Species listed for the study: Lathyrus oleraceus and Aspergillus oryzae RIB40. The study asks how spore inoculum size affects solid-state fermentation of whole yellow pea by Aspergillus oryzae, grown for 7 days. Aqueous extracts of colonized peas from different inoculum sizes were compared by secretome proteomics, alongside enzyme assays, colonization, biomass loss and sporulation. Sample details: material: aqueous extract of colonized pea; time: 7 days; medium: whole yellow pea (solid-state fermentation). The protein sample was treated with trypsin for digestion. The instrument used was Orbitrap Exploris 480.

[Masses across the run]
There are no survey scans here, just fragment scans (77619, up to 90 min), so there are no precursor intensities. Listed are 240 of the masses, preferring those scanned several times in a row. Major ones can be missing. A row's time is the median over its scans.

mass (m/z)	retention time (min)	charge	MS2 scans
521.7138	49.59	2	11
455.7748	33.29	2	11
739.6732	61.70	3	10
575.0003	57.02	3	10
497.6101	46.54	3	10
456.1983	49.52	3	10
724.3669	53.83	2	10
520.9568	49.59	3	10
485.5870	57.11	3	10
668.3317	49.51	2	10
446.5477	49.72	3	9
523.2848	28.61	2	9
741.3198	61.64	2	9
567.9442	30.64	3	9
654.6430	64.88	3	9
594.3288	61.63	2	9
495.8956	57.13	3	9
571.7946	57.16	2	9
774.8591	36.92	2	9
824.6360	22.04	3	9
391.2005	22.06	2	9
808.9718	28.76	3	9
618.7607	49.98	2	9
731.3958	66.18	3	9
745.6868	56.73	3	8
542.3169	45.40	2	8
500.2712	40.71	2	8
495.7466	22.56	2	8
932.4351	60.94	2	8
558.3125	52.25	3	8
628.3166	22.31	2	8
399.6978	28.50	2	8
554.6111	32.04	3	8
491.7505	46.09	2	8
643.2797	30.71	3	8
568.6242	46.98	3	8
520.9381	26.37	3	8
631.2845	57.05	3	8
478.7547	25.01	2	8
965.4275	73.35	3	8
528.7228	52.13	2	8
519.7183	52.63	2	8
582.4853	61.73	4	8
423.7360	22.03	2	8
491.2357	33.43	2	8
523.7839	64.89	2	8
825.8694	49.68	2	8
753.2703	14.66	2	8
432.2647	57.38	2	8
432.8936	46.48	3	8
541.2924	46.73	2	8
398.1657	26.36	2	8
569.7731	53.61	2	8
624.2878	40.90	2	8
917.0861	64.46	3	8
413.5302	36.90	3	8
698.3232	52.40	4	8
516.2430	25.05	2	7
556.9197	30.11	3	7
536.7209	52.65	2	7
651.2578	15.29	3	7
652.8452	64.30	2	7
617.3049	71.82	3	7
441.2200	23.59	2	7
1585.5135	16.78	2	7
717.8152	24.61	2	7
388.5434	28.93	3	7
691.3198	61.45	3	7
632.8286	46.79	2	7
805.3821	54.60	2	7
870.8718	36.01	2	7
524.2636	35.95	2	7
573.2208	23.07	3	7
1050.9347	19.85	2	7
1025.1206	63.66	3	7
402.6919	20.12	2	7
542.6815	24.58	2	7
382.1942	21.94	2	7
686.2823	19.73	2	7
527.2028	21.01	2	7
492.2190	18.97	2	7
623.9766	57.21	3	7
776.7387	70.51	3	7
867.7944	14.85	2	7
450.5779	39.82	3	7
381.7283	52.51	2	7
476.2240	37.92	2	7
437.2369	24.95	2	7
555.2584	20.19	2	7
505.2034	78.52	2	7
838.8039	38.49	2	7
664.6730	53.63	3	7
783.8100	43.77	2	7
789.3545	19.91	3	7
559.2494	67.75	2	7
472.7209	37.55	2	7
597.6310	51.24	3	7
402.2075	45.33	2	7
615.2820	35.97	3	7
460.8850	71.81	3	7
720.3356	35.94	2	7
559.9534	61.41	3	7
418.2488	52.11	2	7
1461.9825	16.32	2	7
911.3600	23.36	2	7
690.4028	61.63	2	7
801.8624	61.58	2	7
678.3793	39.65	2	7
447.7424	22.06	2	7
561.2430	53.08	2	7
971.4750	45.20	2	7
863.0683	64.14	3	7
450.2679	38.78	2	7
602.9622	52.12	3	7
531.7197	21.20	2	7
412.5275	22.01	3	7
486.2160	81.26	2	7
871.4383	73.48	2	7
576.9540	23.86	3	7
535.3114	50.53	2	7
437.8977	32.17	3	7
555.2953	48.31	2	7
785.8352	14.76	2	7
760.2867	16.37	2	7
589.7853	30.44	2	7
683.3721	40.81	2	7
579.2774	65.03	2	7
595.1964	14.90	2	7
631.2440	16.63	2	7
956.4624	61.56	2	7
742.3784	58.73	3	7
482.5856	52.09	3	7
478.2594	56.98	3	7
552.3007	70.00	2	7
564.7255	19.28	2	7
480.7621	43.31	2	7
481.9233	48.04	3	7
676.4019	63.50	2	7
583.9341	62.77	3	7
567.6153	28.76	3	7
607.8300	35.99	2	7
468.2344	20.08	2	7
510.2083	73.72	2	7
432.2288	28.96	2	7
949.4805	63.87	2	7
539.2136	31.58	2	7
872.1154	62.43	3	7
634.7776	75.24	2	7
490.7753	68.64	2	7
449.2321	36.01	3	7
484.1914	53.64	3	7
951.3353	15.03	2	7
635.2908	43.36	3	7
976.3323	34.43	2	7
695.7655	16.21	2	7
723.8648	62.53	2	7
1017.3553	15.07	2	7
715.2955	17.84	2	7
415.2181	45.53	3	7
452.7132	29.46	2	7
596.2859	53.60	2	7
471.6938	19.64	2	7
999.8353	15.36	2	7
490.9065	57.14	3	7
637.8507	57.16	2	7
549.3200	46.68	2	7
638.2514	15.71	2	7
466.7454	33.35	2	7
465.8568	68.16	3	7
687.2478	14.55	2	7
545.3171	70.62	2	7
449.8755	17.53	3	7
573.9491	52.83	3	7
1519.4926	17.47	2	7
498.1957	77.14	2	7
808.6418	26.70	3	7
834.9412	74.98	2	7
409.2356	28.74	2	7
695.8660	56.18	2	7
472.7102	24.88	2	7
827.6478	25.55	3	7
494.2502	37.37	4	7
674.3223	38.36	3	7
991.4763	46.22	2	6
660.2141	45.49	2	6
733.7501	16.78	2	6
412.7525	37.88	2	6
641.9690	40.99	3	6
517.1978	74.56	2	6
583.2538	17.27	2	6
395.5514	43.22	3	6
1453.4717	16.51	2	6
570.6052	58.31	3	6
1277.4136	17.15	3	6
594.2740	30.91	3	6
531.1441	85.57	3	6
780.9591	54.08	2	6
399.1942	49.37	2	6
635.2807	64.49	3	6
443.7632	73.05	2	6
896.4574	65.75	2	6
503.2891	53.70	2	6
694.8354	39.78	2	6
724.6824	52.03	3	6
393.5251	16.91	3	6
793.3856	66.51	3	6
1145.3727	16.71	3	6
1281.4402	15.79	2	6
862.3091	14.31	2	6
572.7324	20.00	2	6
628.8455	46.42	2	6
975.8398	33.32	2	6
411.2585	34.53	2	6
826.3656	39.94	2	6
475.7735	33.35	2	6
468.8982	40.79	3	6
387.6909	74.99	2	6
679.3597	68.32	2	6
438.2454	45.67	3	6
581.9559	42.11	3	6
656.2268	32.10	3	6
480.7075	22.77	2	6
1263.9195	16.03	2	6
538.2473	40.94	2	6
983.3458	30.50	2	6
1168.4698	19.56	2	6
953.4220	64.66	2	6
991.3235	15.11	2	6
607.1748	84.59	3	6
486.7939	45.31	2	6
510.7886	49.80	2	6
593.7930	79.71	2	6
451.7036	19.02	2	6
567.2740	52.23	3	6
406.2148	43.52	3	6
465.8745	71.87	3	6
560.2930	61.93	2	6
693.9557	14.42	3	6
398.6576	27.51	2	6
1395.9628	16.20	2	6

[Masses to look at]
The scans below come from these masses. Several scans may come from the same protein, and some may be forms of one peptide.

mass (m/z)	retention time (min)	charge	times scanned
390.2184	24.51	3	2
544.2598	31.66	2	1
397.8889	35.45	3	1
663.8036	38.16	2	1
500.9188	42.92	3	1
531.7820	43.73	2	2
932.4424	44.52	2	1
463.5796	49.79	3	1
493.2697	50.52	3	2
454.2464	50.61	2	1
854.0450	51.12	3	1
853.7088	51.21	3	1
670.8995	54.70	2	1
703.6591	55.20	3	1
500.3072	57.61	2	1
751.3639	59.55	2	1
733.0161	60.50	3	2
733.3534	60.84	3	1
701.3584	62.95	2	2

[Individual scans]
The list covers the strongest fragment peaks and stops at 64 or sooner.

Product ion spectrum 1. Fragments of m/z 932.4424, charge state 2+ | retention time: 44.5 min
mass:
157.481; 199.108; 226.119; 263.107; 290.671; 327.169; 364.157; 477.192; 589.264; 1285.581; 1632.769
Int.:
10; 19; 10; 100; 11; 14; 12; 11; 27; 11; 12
Fragment annotation: y2-CH4SO = 199.108, int. PQ = 226.119, y2 = 263.107, int. PQT = 327.169, y3 = 364.157, y5 = 589.264
Peptide candidates:
- VLTPDTAATNQYPQTPM(+15.99) (0.60)
- another sequence or form (0.40)
Protein: Crh-like protein (AO090001000511, Q2UN44), if the peptide is right

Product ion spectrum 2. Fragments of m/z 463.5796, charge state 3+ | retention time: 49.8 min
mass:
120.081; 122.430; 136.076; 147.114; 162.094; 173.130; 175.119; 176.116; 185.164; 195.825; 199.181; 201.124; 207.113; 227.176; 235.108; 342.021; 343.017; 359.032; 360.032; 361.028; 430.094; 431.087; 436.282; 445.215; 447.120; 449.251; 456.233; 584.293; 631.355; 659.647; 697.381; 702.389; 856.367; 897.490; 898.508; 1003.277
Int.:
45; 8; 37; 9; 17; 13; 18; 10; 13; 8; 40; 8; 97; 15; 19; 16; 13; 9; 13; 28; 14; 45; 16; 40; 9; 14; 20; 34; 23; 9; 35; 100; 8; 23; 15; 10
Fragment annotation: immonium F = 120.081, y1 = 175.119, a2 = 207.113, b2 = 235.108, y8++ = 449.251, y4 = 456.233, y5 = 584.293, y6 = 697.381, y8 = 897.490
Peptide candidates:
- SFSGISLIQGHSR (0.99)
Protein: DNA, SC011 (AO090011000198, Q2U128)

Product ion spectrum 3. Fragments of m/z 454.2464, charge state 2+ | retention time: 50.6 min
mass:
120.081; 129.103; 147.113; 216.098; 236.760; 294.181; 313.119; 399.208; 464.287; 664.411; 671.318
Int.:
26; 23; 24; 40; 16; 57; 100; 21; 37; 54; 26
Fragment annotation: immonium F = 120.081, y1-H2O = 129.103, y1 = 147.113, a2 = 216.098, y2 = 294.181, b3-H2O = 313.119, y4 = 464.287, y6 = 664.411
Peptide candidates:
- NESLGLFK (0.90)

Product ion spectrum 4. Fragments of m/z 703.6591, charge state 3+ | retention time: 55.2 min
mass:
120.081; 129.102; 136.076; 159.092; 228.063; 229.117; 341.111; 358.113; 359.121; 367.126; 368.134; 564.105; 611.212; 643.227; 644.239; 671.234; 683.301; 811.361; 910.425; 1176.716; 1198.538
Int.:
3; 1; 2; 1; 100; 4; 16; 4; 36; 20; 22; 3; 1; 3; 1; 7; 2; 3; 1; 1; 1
Fragment annotation: immonium F = 120.081, immonium Y = 136.076, y5 = 683.301, y6 = 811.361, y7 = 910.425, b10 = 1198.538
Peptide candidates:
- FKPDYSPSEFVQYESER isolated at M+1 (0.60)
- another sequence or form (0.40)
Protein: DNA, SC023 (AO090023000814, Q2UGJ9), if the peptide is right

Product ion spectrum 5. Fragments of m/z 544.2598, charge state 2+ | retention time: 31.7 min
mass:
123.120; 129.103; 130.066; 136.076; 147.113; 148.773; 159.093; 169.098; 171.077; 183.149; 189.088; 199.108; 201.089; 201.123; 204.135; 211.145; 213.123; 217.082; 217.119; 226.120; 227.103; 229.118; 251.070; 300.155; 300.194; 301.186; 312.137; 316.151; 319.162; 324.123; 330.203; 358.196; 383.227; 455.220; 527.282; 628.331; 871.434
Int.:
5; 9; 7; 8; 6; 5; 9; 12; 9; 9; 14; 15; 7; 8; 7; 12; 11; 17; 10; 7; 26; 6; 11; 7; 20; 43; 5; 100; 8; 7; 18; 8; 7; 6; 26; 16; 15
Fragment annotation: y1-H2O = 129.103, y1 = 147.113, immonium W = 159.093, a2 = 189.088, y2 = 204.135, b2 = 217.082, y3 = 301.186, y5 = 527.282, y6 = 628.331, y8 = 871.434
Peptide candidates:
- TDGWTPEPGK (0.90)
Protein: DNA, SC011 (AO090011000198, Q2U128)

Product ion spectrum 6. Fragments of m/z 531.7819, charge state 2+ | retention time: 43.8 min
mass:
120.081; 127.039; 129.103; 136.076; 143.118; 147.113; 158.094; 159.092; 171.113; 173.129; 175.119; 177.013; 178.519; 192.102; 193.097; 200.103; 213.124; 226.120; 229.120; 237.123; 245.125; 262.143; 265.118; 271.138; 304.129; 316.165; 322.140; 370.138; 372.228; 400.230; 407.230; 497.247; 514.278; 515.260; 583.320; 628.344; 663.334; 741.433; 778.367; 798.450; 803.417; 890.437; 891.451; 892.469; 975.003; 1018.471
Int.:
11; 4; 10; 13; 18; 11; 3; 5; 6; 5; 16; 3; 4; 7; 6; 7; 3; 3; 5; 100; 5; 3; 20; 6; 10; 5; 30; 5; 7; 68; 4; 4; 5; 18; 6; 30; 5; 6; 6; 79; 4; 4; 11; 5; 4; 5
Fragment annotation: immonium Y = 136.076, int. GI-CO = 143.118, y1-NH3 = 158.094, int. GI = 171.113, y1 = 175.119, int. PQ = 226.120, int. LD = 229.120, a2 = 237.123, b2 = 265.118, b3-H2O = 304.129, b3 = 322.140, y3 = 400.230, y4-H2O = 497.247, y4 = 515.260, y5 = 628.344, b6 = 663.334, y6 = 741.433, y7 = 798.450
Peptide candidates:
- TYGILDPQR (0.99)
Protein: DNA, SC011 (AO090011000198, Q2U128)

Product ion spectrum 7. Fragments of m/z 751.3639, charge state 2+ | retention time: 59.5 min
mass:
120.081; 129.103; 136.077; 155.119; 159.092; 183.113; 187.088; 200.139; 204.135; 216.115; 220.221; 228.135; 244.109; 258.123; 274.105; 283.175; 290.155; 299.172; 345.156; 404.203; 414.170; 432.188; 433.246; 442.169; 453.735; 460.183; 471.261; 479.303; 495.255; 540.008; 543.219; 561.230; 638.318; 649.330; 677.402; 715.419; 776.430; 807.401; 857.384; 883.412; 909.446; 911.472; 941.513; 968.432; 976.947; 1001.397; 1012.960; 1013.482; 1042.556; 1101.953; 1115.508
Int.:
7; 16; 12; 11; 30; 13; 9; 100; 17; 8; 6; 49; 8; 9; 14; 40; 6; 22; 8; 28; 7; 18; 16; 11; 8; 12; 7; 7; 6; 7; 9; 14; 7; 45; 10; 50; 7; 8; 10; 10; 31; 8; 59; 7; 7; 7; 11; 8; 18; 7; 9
Fragment annotation: immonium F = 120.081, immonium W = 159.092, b3 = 274.105, int. PGK = 283.175, int. GWT = 345.156, a4 = 432.188, y4 = 433.246, b4-H2O = 442.169, b4 = 460.183, y9++ = 471.261, int. PGKPV = 479.303, b5-H2O = 543.219, b5 = 561.230, y7 = 715.419, y9 = 941.513, y10 = 1042.556
Peptide candidates:
- TDGWTPEPGKPVAF (0.80)
- another sequence or form (0.20)
Protein: DNA, SC011 (AO090011000198, Q2U128), if the peptide is right

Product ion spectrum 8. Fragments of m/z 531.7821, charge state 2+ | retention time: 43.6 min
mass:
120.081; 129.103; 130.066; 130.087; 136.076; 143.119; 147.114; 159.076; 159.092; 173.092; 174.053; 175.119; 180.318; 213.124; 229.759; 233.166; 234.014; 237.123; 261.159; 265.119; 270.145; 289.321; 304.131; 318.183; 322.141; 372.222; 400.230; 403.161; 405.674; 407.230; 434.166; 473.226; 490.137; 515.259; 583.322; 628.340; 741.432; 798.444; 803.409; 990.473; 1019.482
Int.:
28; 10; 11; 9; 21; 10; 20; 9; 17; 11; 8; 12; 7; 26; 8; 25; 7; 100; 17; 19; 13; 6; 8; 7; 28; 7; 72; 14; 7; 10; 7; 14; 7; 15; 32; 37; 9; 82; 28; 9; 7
The same precursor as scan 6 and at about the same time. The peaks in common include that scan's b2, b3, y1, y3, y4, y5, y6 and y7.
Fragment annotation: immonium Y = 136.076, y1 = 175.119, a2 = 237.123, b2 = 265.119, b3-H2O = 304.131, b3 = 322.141, y3 = 400.230, y4 = 515.259, y5 = 628.340, y6 = 741.432, y7 = 798.444
Peptide candidates:
- TYGILDPQR (0.99)
Protein: DNA, SC011 (AO090011000198, Q2U128)

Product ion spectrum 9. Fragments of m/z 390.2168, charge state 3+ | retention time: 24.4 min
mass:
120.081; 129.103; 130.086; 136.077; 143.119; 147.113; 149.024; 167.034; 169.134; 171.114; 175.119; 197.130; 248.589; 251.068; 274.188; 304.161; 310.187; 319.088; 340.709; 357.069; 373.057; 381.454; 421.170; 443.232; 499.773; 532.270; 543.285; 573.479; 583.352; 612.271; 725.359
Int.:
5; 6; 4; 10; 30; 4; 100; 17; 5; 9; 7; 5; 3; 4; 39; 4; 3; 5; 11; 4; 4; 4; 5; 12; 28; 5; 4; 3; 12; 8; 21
Fragment annotation: a2 = 143.119, b2 = 171.114, y1 = 175.119, y2 = 274.188, y8++ = 443.232, y9++ = 499.773, y5 = 543.285
Peptide candidates:
- AVIGERPGDVR (0.75)
- another sequence or form (0.25)
Protein: Triosephosphate isomerase (AO090026000543, Q2UEP1), if the peptide is right

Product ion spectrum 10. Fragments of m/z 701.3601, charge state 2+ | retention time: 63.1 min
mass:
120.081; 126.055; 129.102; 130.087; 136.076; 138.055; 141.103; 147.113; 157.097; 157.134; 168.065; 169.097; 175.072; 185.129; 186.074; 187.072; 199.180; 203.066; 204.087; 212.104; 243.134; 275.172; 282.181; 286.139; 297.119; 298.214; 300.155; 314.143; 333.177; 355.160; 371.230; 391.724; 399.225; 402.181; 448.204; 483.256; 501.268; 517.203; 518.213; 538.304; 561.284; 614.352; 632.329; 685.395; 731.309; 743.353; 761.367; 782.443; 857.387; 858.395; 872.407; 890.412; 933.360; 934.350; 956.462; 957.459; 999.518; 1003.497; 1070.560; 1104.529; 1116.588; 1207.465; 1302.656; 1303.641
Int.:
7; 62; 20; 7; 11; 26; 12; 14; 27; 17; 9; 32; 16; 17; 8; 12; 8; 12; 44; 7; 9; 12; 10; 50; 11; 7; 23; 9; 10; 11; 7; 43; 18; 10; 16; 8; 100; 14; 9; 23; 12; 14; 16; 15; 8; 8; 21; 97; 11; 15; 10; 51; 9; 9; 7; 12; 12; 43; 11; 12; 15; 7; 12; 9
Fragment annotation: a2 = 129.102, y1-NH3 = 130.087, y1 = 147.113, b2 = 157.097, b3 = 286.139, int. GEL = 300.155, y3 = 333.177, a4 = 371.230, b4 = 399.225, y4 = 448.204, y5 = 561.284, y6 = 632.329, y7-H2O = 743.353, y7 = 761.367, y8-H2O = 872.407, y8 = 890.412, y9 = 1003.497, y10 = 1116.588, y12 = 1302.656
Peptide candidates:
- VGELLEEAIDADK (0.99)
Protein: DNA, SC011 (AO090011000198, Q2U128)

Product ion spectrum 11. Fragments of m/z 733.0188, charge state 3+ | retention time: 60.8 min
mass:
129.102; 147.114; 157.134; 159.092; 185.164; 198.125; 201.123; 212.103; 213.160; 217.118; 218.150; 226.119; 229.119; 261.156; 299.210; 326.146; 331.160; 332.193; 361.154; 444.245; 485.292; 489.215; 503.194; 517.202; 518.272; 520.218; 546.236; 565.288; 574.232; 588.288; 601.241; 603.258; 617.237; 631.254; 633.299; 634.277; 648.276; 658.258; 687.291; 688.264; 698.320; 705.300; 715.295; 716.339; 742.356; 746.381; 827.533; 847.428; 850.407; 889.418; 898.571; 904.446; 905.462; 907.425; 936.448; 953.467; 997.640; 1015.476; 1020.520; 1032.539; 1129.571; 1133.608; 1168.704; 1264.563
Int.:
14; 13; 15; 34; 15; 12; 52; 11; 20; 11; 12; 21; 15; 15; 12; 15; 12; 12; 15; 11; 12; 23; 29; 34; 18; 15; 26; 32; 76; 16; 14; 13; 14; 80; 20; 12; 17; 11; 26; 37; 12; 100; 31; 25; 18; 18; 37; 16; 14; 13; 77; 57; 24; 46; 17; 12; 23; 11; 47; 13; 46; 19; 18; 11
Fragment annotation: a2 = 129.102, y1 = 147.114, immonium W = 159.092, y3 = 261.156, int. PNN = 326.146, y4 = 332.193, y5 = 518.272, y11++ = 565.288, y6 = 633.299, b8 = 742.356, y7 = 746.381, y8 = 847.428, y9 = 904.446, y10-NH3 = 1015.476, y11 = 1129.571
Peptide candidates:
- VGVWAGGDPNNPQGTIDWAGGK isolated at M+1 (0.80)
- VGVWAGGDPNN(+0.98)PQGTIDWAGGK (0.05)
- another sequence or form (0.15)
Protein: Crh-like protein (AO090001000511, Q2UN44)

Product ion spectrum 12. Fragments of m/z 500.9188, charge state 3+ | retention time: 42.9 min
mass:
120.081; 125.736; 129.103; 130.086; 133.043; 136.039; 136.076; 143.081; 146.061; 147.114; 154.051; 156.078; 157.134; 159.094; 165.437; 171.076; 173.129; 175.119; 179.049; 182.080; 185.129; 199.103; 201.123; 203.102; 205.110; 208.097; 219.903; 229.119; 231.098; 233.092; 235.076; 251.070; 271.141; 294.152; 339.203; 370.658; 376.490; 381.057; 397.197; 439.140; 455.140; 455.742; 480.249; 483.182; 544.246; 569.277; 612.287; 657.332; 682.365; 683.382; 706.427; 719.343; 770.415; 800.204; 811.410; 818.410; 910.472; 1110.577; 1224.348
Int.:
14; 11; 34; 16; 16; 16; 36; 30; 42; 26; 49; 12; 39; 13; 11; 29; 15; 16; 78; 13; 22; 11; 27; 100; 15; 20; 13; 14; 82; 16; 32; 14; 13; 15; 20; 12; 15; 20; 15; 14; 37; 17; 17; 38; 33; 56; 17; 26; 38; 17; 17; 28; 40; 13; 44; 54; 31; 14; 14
Fragment annotation: b2-CH4SO = 171.076, y1 = 175.119, b2 = 235.076, y7-H2O++ = 397.197, y8++ = 455.742, y5 = 569.277, y6 = 682.365, y7 = 811.410, y8 = 910.472, y10 = 1110.577
Peptide candidates:
- SM(+15.99)GVSIVELGHAER (0.90)
Protein: Triosephosphate isomerase (AO090026000543, Q2UEP1)

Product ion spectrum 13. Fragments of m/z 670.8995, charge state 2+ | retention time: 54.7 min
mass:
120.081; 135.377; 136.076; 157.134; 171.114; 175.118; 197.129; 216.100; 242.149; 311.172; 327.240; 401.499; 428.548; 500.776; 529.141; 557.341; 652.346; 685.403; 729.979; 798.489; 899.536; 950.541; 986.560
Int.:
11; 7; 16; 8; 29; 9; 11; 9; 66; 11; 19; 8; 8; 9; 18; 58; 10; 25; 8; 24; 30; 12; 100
Fragment annotation: b2 = 171.114, y1 = 175.118, b3 = 242.149, y5 = 557.341, y6 = 685.403, y7 = 798.489, y8 = 899.536, y9 = 986.560
Peptide candidates:
- LGAISTLQPITAR (0.99)
Protein: DNA, SC023 (AO090023000814, Q2UGJ9)

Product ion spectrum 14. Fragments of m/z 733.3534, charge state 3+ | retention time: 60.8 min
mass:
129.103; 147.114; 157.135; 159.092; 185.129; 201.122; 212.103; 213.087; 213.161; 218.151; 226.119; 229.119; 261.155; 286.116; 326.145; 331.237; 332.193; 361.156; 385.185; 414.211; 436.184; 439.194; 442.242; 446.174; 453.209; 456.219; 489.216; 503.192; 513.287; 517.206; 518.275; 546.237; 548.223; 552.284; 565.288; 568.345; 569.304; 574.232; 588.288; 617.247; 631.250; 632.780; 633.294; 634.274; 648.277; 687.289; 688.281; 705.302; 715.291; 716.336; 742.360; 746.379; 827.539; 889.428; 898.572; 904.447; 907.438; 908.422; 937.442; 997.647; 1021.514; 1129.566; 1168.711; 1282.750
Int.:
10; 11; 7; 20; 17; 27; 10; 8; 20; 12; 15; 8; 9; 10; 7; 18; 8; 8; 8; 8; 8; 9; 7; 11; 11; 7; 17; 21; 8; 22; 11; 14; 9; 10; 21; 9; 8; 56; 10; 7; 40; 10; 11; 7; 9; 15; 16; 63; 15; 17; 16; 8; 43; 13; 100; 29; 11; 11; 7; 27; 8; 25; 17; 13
Fragment annotation: a2 = 129.103, y1 = 147.114, immonium W = 159.092, y3 = 261.155, y4 = 332.193, b4 = 442.242, b5 = 513.287, y5 = 518.275, b6-H2O = 552.284, y11++ = 565.288, y6 = 633.294, b8 = 742.360, y7 = 746.379, y9 = 904.447, y11 = 1129.566
Peptide candidates:
- VGVWAGGDPNNPQGTIDWAGGK isolated at M+2 (0.85)
- VGVWAGGDPNN(+0.98)PQGTIDWAGGK isolated at M+1 (0.05)
- VGVWAGGDPN(+0.98)NPQGTIDWAGGK isolated at M+1 (0.05)
Protein: Crh-like protein (AO090001000511, Q2UN44)

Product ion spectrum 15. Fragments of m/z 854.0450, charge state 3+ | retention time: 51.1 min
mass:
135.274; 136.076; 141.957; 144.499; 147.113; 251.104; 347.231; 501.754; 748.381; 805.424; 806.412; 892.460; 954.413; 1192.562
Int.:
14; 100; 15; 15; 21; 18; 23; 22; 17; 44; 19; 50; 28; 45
Fragment annotation: immonium Y = 136.076, y1 = 147.113, int. YS = 251.104, y3 = 347.231, y9-H2O++ = 501.754, y7 = 805.424, y8 = 892.460, b9 = 954.413, y11 = 1192.562
Peptide candidates:
- VTDYSTGTEYSYGDQSGSWQSIK isolated at M+1 (0.90)
Protein: Crh-like protein (AO090001000511, Q2UN44)

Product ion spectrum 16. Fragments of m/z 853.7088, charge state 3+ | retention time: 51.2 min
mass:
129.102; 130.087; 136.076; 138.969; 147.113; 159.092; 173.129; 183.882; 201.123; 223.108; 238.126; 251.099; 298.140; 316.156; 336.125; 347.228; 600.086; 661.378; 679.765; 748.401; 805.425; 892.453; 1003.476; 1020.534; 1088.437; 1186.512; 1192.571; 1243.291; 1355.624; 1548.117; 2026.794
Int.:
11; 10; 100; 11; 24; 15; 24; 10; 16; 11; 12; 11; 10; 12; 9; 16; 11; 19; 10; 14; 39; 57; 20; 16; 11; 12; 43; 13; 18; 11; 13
Fragment annotation: y1-H2O = 129.102, y1-NH3 = 130.087, immonium Y = 136.076, y1 = 147.113, immonium W = 159.092, a2 = 173.129, b2 = 201.123, b3-H2O = 298.140, b3 = 316.156, y3 = 347.228, y5 = 661.378, y6 = 748.401, y7 = 805.425, y8 = 892.453, y9-NH3 = 1003.476, b11-H2O = 1186.512, y11 = 1192.571, y12 = 1355.624
Peptide candidates:
- VTDYSTGTEYSYGDQSGSWQSIK (0.90)
Protein: Crh-like protein (AO090001000511, Q2UN44)

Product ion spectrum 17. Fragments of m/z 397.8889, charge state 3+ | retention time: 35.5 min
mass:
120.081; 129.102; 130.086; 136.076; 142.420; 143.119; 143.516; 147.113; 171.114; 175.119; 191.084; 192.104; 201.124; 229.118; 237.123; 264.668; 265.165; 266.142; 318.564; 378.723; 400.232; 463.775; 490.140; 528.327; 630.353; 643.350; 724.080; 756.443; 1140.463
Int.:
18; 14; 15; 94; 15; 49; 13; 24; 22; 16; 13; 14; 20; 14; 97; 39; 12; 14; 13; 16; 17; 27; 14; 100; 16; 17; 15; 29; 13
Fragment annotation: y1-H2O = 129.102, y1-NH3 = 130.086, immonium Y = 136.076, int. GI-CO = 143.119, y1 = 147.113, int. GI = 171.114, int. LD-CO = 201.124, int. LD = 229.118, a2 = 237.123, y4++ = 264.668, y6++ = 378.723, y8++ = 463.775, y4 = 528.327, y5 = 643.350, y6 = 756.443
Peptide candidates:
- TYGILDPQRK isolated at M+1 (0.99)
Protein: DNA, SC011 (AO090011000198, Q2U128)

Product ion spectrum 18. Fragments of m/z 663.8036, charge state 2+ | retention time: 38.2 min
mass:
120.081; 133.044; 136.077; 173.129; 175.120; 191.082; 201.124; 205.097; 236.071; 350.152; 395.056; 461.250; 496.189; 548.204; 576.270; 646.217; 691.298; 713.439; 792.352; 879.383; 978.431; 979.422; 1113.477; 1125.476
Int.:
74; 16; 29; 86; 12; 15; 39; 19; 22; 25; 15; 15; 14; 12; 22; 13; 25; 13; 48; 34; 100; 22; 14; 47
Fragment annotation: immonium F = 120.081, a2 = 173.129, y1 = 175.120, b2 = 201.124, int. FG = 205.097, y4 = 461.250, y5 = 576.270, y6 = 691.298, y7 = 792.352, y9 = 978.431, y10 = 1125.476
Peptide candidates:
- SIFGETDDQTGR isolated at M+1 (0.99)
Protein: Triosephosphate isomerase (AO090026000543, Q2UEP1)

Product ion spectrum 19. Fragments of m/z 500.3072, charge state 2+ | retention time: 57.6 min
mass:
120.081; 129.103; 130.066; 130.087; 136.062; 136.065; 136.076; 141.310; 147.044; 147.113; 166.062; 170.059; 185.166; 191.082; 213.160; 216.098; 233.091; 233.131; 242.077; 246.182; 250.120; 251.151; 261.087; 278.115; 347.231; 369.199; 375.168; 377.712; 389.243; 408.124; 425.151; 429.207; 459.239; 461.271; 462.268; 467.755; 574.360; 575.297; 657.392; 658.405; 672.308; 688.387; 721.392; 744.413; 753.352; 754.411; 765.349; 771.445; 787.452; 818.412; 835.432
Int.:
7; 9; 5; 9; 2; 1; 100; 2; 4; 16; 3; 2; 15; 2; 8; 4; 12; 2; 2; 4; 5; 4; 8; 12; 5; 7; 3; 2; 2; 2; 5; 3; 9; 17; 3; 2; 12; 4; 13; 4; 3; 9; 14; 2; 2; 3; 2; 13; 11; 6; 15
Fragment annotation: y1-H2O = 129.103, y1-NH3 = 130.087, y1 = 147.113, a2 = 185.166, b2 = 213.160, y3 = 389.243, y5 = 575.297, y6 = 688.387, y7 = 787.452
Peptide candidates:
- VLVIADLEK (0.85)
- another sequence or form (0.15)
Protein: DNA, SC023 (AO090023000814, Q2UGJ9)

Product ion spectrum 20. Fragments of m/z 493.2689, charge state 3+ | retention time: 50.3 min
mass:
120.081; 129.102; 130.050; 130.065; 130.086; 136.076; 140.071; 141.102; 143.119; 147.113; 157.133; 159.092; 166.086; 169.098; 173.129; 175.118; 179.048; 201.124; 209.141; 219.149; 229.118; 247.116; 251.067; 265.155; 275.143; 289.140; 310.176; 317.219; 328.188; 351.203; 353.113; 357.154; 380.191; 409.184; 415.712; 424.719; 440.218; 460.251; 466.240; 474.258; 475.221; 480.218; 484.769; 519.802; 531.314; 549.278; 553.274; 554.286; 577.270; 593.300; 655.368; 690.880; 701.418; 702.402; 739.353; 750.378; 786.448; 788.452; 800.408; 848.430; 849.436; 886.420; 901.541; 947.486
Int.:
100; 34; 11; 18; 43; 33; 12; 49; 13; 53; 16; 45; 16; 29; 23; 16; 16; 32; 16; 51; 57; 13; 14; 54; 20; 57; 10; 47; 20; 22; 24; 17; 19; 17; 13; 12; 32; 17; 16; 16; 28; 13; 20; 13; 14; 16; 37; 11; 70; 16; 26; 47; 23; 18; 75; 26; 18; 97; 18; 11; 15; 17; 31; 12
Fragment annotation: y1-H2O = 129.102, y1-NH3 = 130.086, a2 = 141.102, y1 = 147.113, b2 = 169.098, b6++ = 289.140, y3 = 317.219, b8-H2O++ = 380.191, int. GVDH = 409.184, b9-H2O++ = 415.712, b9++ = 424.719, b5 = 440.218, b10++ = 474.258, y10++ = 519.802, y5 = 531.314, a6 = 549.278, b6 = 577.270, y13++ = 655.368, y14++ = 690.880, y7 = 701.418, y8 = 788.452, b9 = 848.430, y9 = 901.541, b10 = 947.486
Peptide candidates:
- PAGVDHISAVVDGIK (0.99)
Protein: Triosephosphate isomerase (AO090026000543, Q2UEP1)

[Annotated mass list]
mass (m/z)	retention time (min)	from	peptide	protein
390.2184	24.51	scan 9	AVIGERPGDVR (uncertain)	Triosephosphate isomerase (Q2UEP1), if the peptide is right
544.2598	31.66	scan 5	TDGWTPEPGK	DNA, SC011 (Q2U128)
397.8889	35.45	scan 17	TYGILDPQRK isolated at M+1	DNA, SC011 (Q2U128)
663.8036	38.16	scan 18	SIFGETDDQTGR isolated at M+1	Triosephosphate isomerase (Q2UEP1)
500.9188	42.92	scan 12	SM(+15.99)GVSIVELGHAER	Triosephosphate isomerase (Q2UEP1)
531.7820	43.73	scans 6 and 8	TYGILDPQR	DNA, SC011 (Q2U128)
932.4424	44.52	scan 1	VLTPDTAATNQYPQTPM(+15.99) (uncertain)	Crh-like protein (Q2UN44), if the peptide is right
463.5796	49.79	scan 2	SFSGISLIQGHSR	DNA, SC011 (Q2U128)
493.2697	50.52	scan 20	PAGVDHISAVVDGIK	Triosephosphate isomerase (Q2UEP1)
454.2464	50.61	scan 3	NESLGLFK	-
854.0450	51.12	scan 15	VTDYSTGTEYSYGDQSGSWQSIK isolated at M+1	Crh-like protein (Q2UN44)
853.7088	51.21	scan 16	VTDYSTGTEYSYGDQSGSWQSIK	Crh-like protein (Q2UN44)
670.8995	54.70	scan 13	LGAISTLQPITAR	DNA, SC023 (Q2UGJ9)
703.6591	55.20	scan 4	FKPDYSPSEFVQYESER isolated at M+1 (uncertain)	DNA, SC023 (Q2UGJ9), if the peptide is right
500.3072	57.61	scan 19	VLVIADLEK	DNA, SC023 (Q2UGJ9)
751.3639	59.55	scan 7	TDGWTPEPGKPVAF (uncertain)	DNA, SC011 (Q2U128), if the peptide is right
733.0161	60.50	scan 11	VGVWAGGDPNNPQGTIDWAGGK isolated at M+1 (uncertain)	Crh-like protein (Q2UN44)
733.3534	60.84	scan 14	VGVWAGGDPNNPQGTIDWAGGK isolated at M+2	Crh-like protein (Q2UN44)
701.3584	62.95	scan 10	VGELLEEAIDADK	DNA, SC011 (Q2U128)

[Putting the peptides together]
- Scans 2, 5, 6, 8, 10 and 17: 5 peptides of DNA, SC011 (AO090011000198, Q2U128). These scans cover residues 666-688, 691-700 and 831-843 of its 928 residues. Scan 7 may belong here too.
- Scans 11, 14, 15 and 16: 2 peptides of Crh-like protein (AO090001000511, Q2UN44). These scans cover residues 202-223 and 240-262 of its 387 residues. Scan 1 may belong here too.
- Scans 12, 18 and 20: 3 peptides of Triosephosphate isomerase (AO090026000543, Q2UEP1). These scans cover residues 115-128, 130-141 and 210-224 of its 285 residues. Scan 9 may belong here too.
- Scans 13 and 19: 2 peptides of DNA, SC023 (AO090023000814, Q2UGJ9). These scans cover residues 750-758 and 773-785 of its 1046 residues. Scan 4 may belong here too.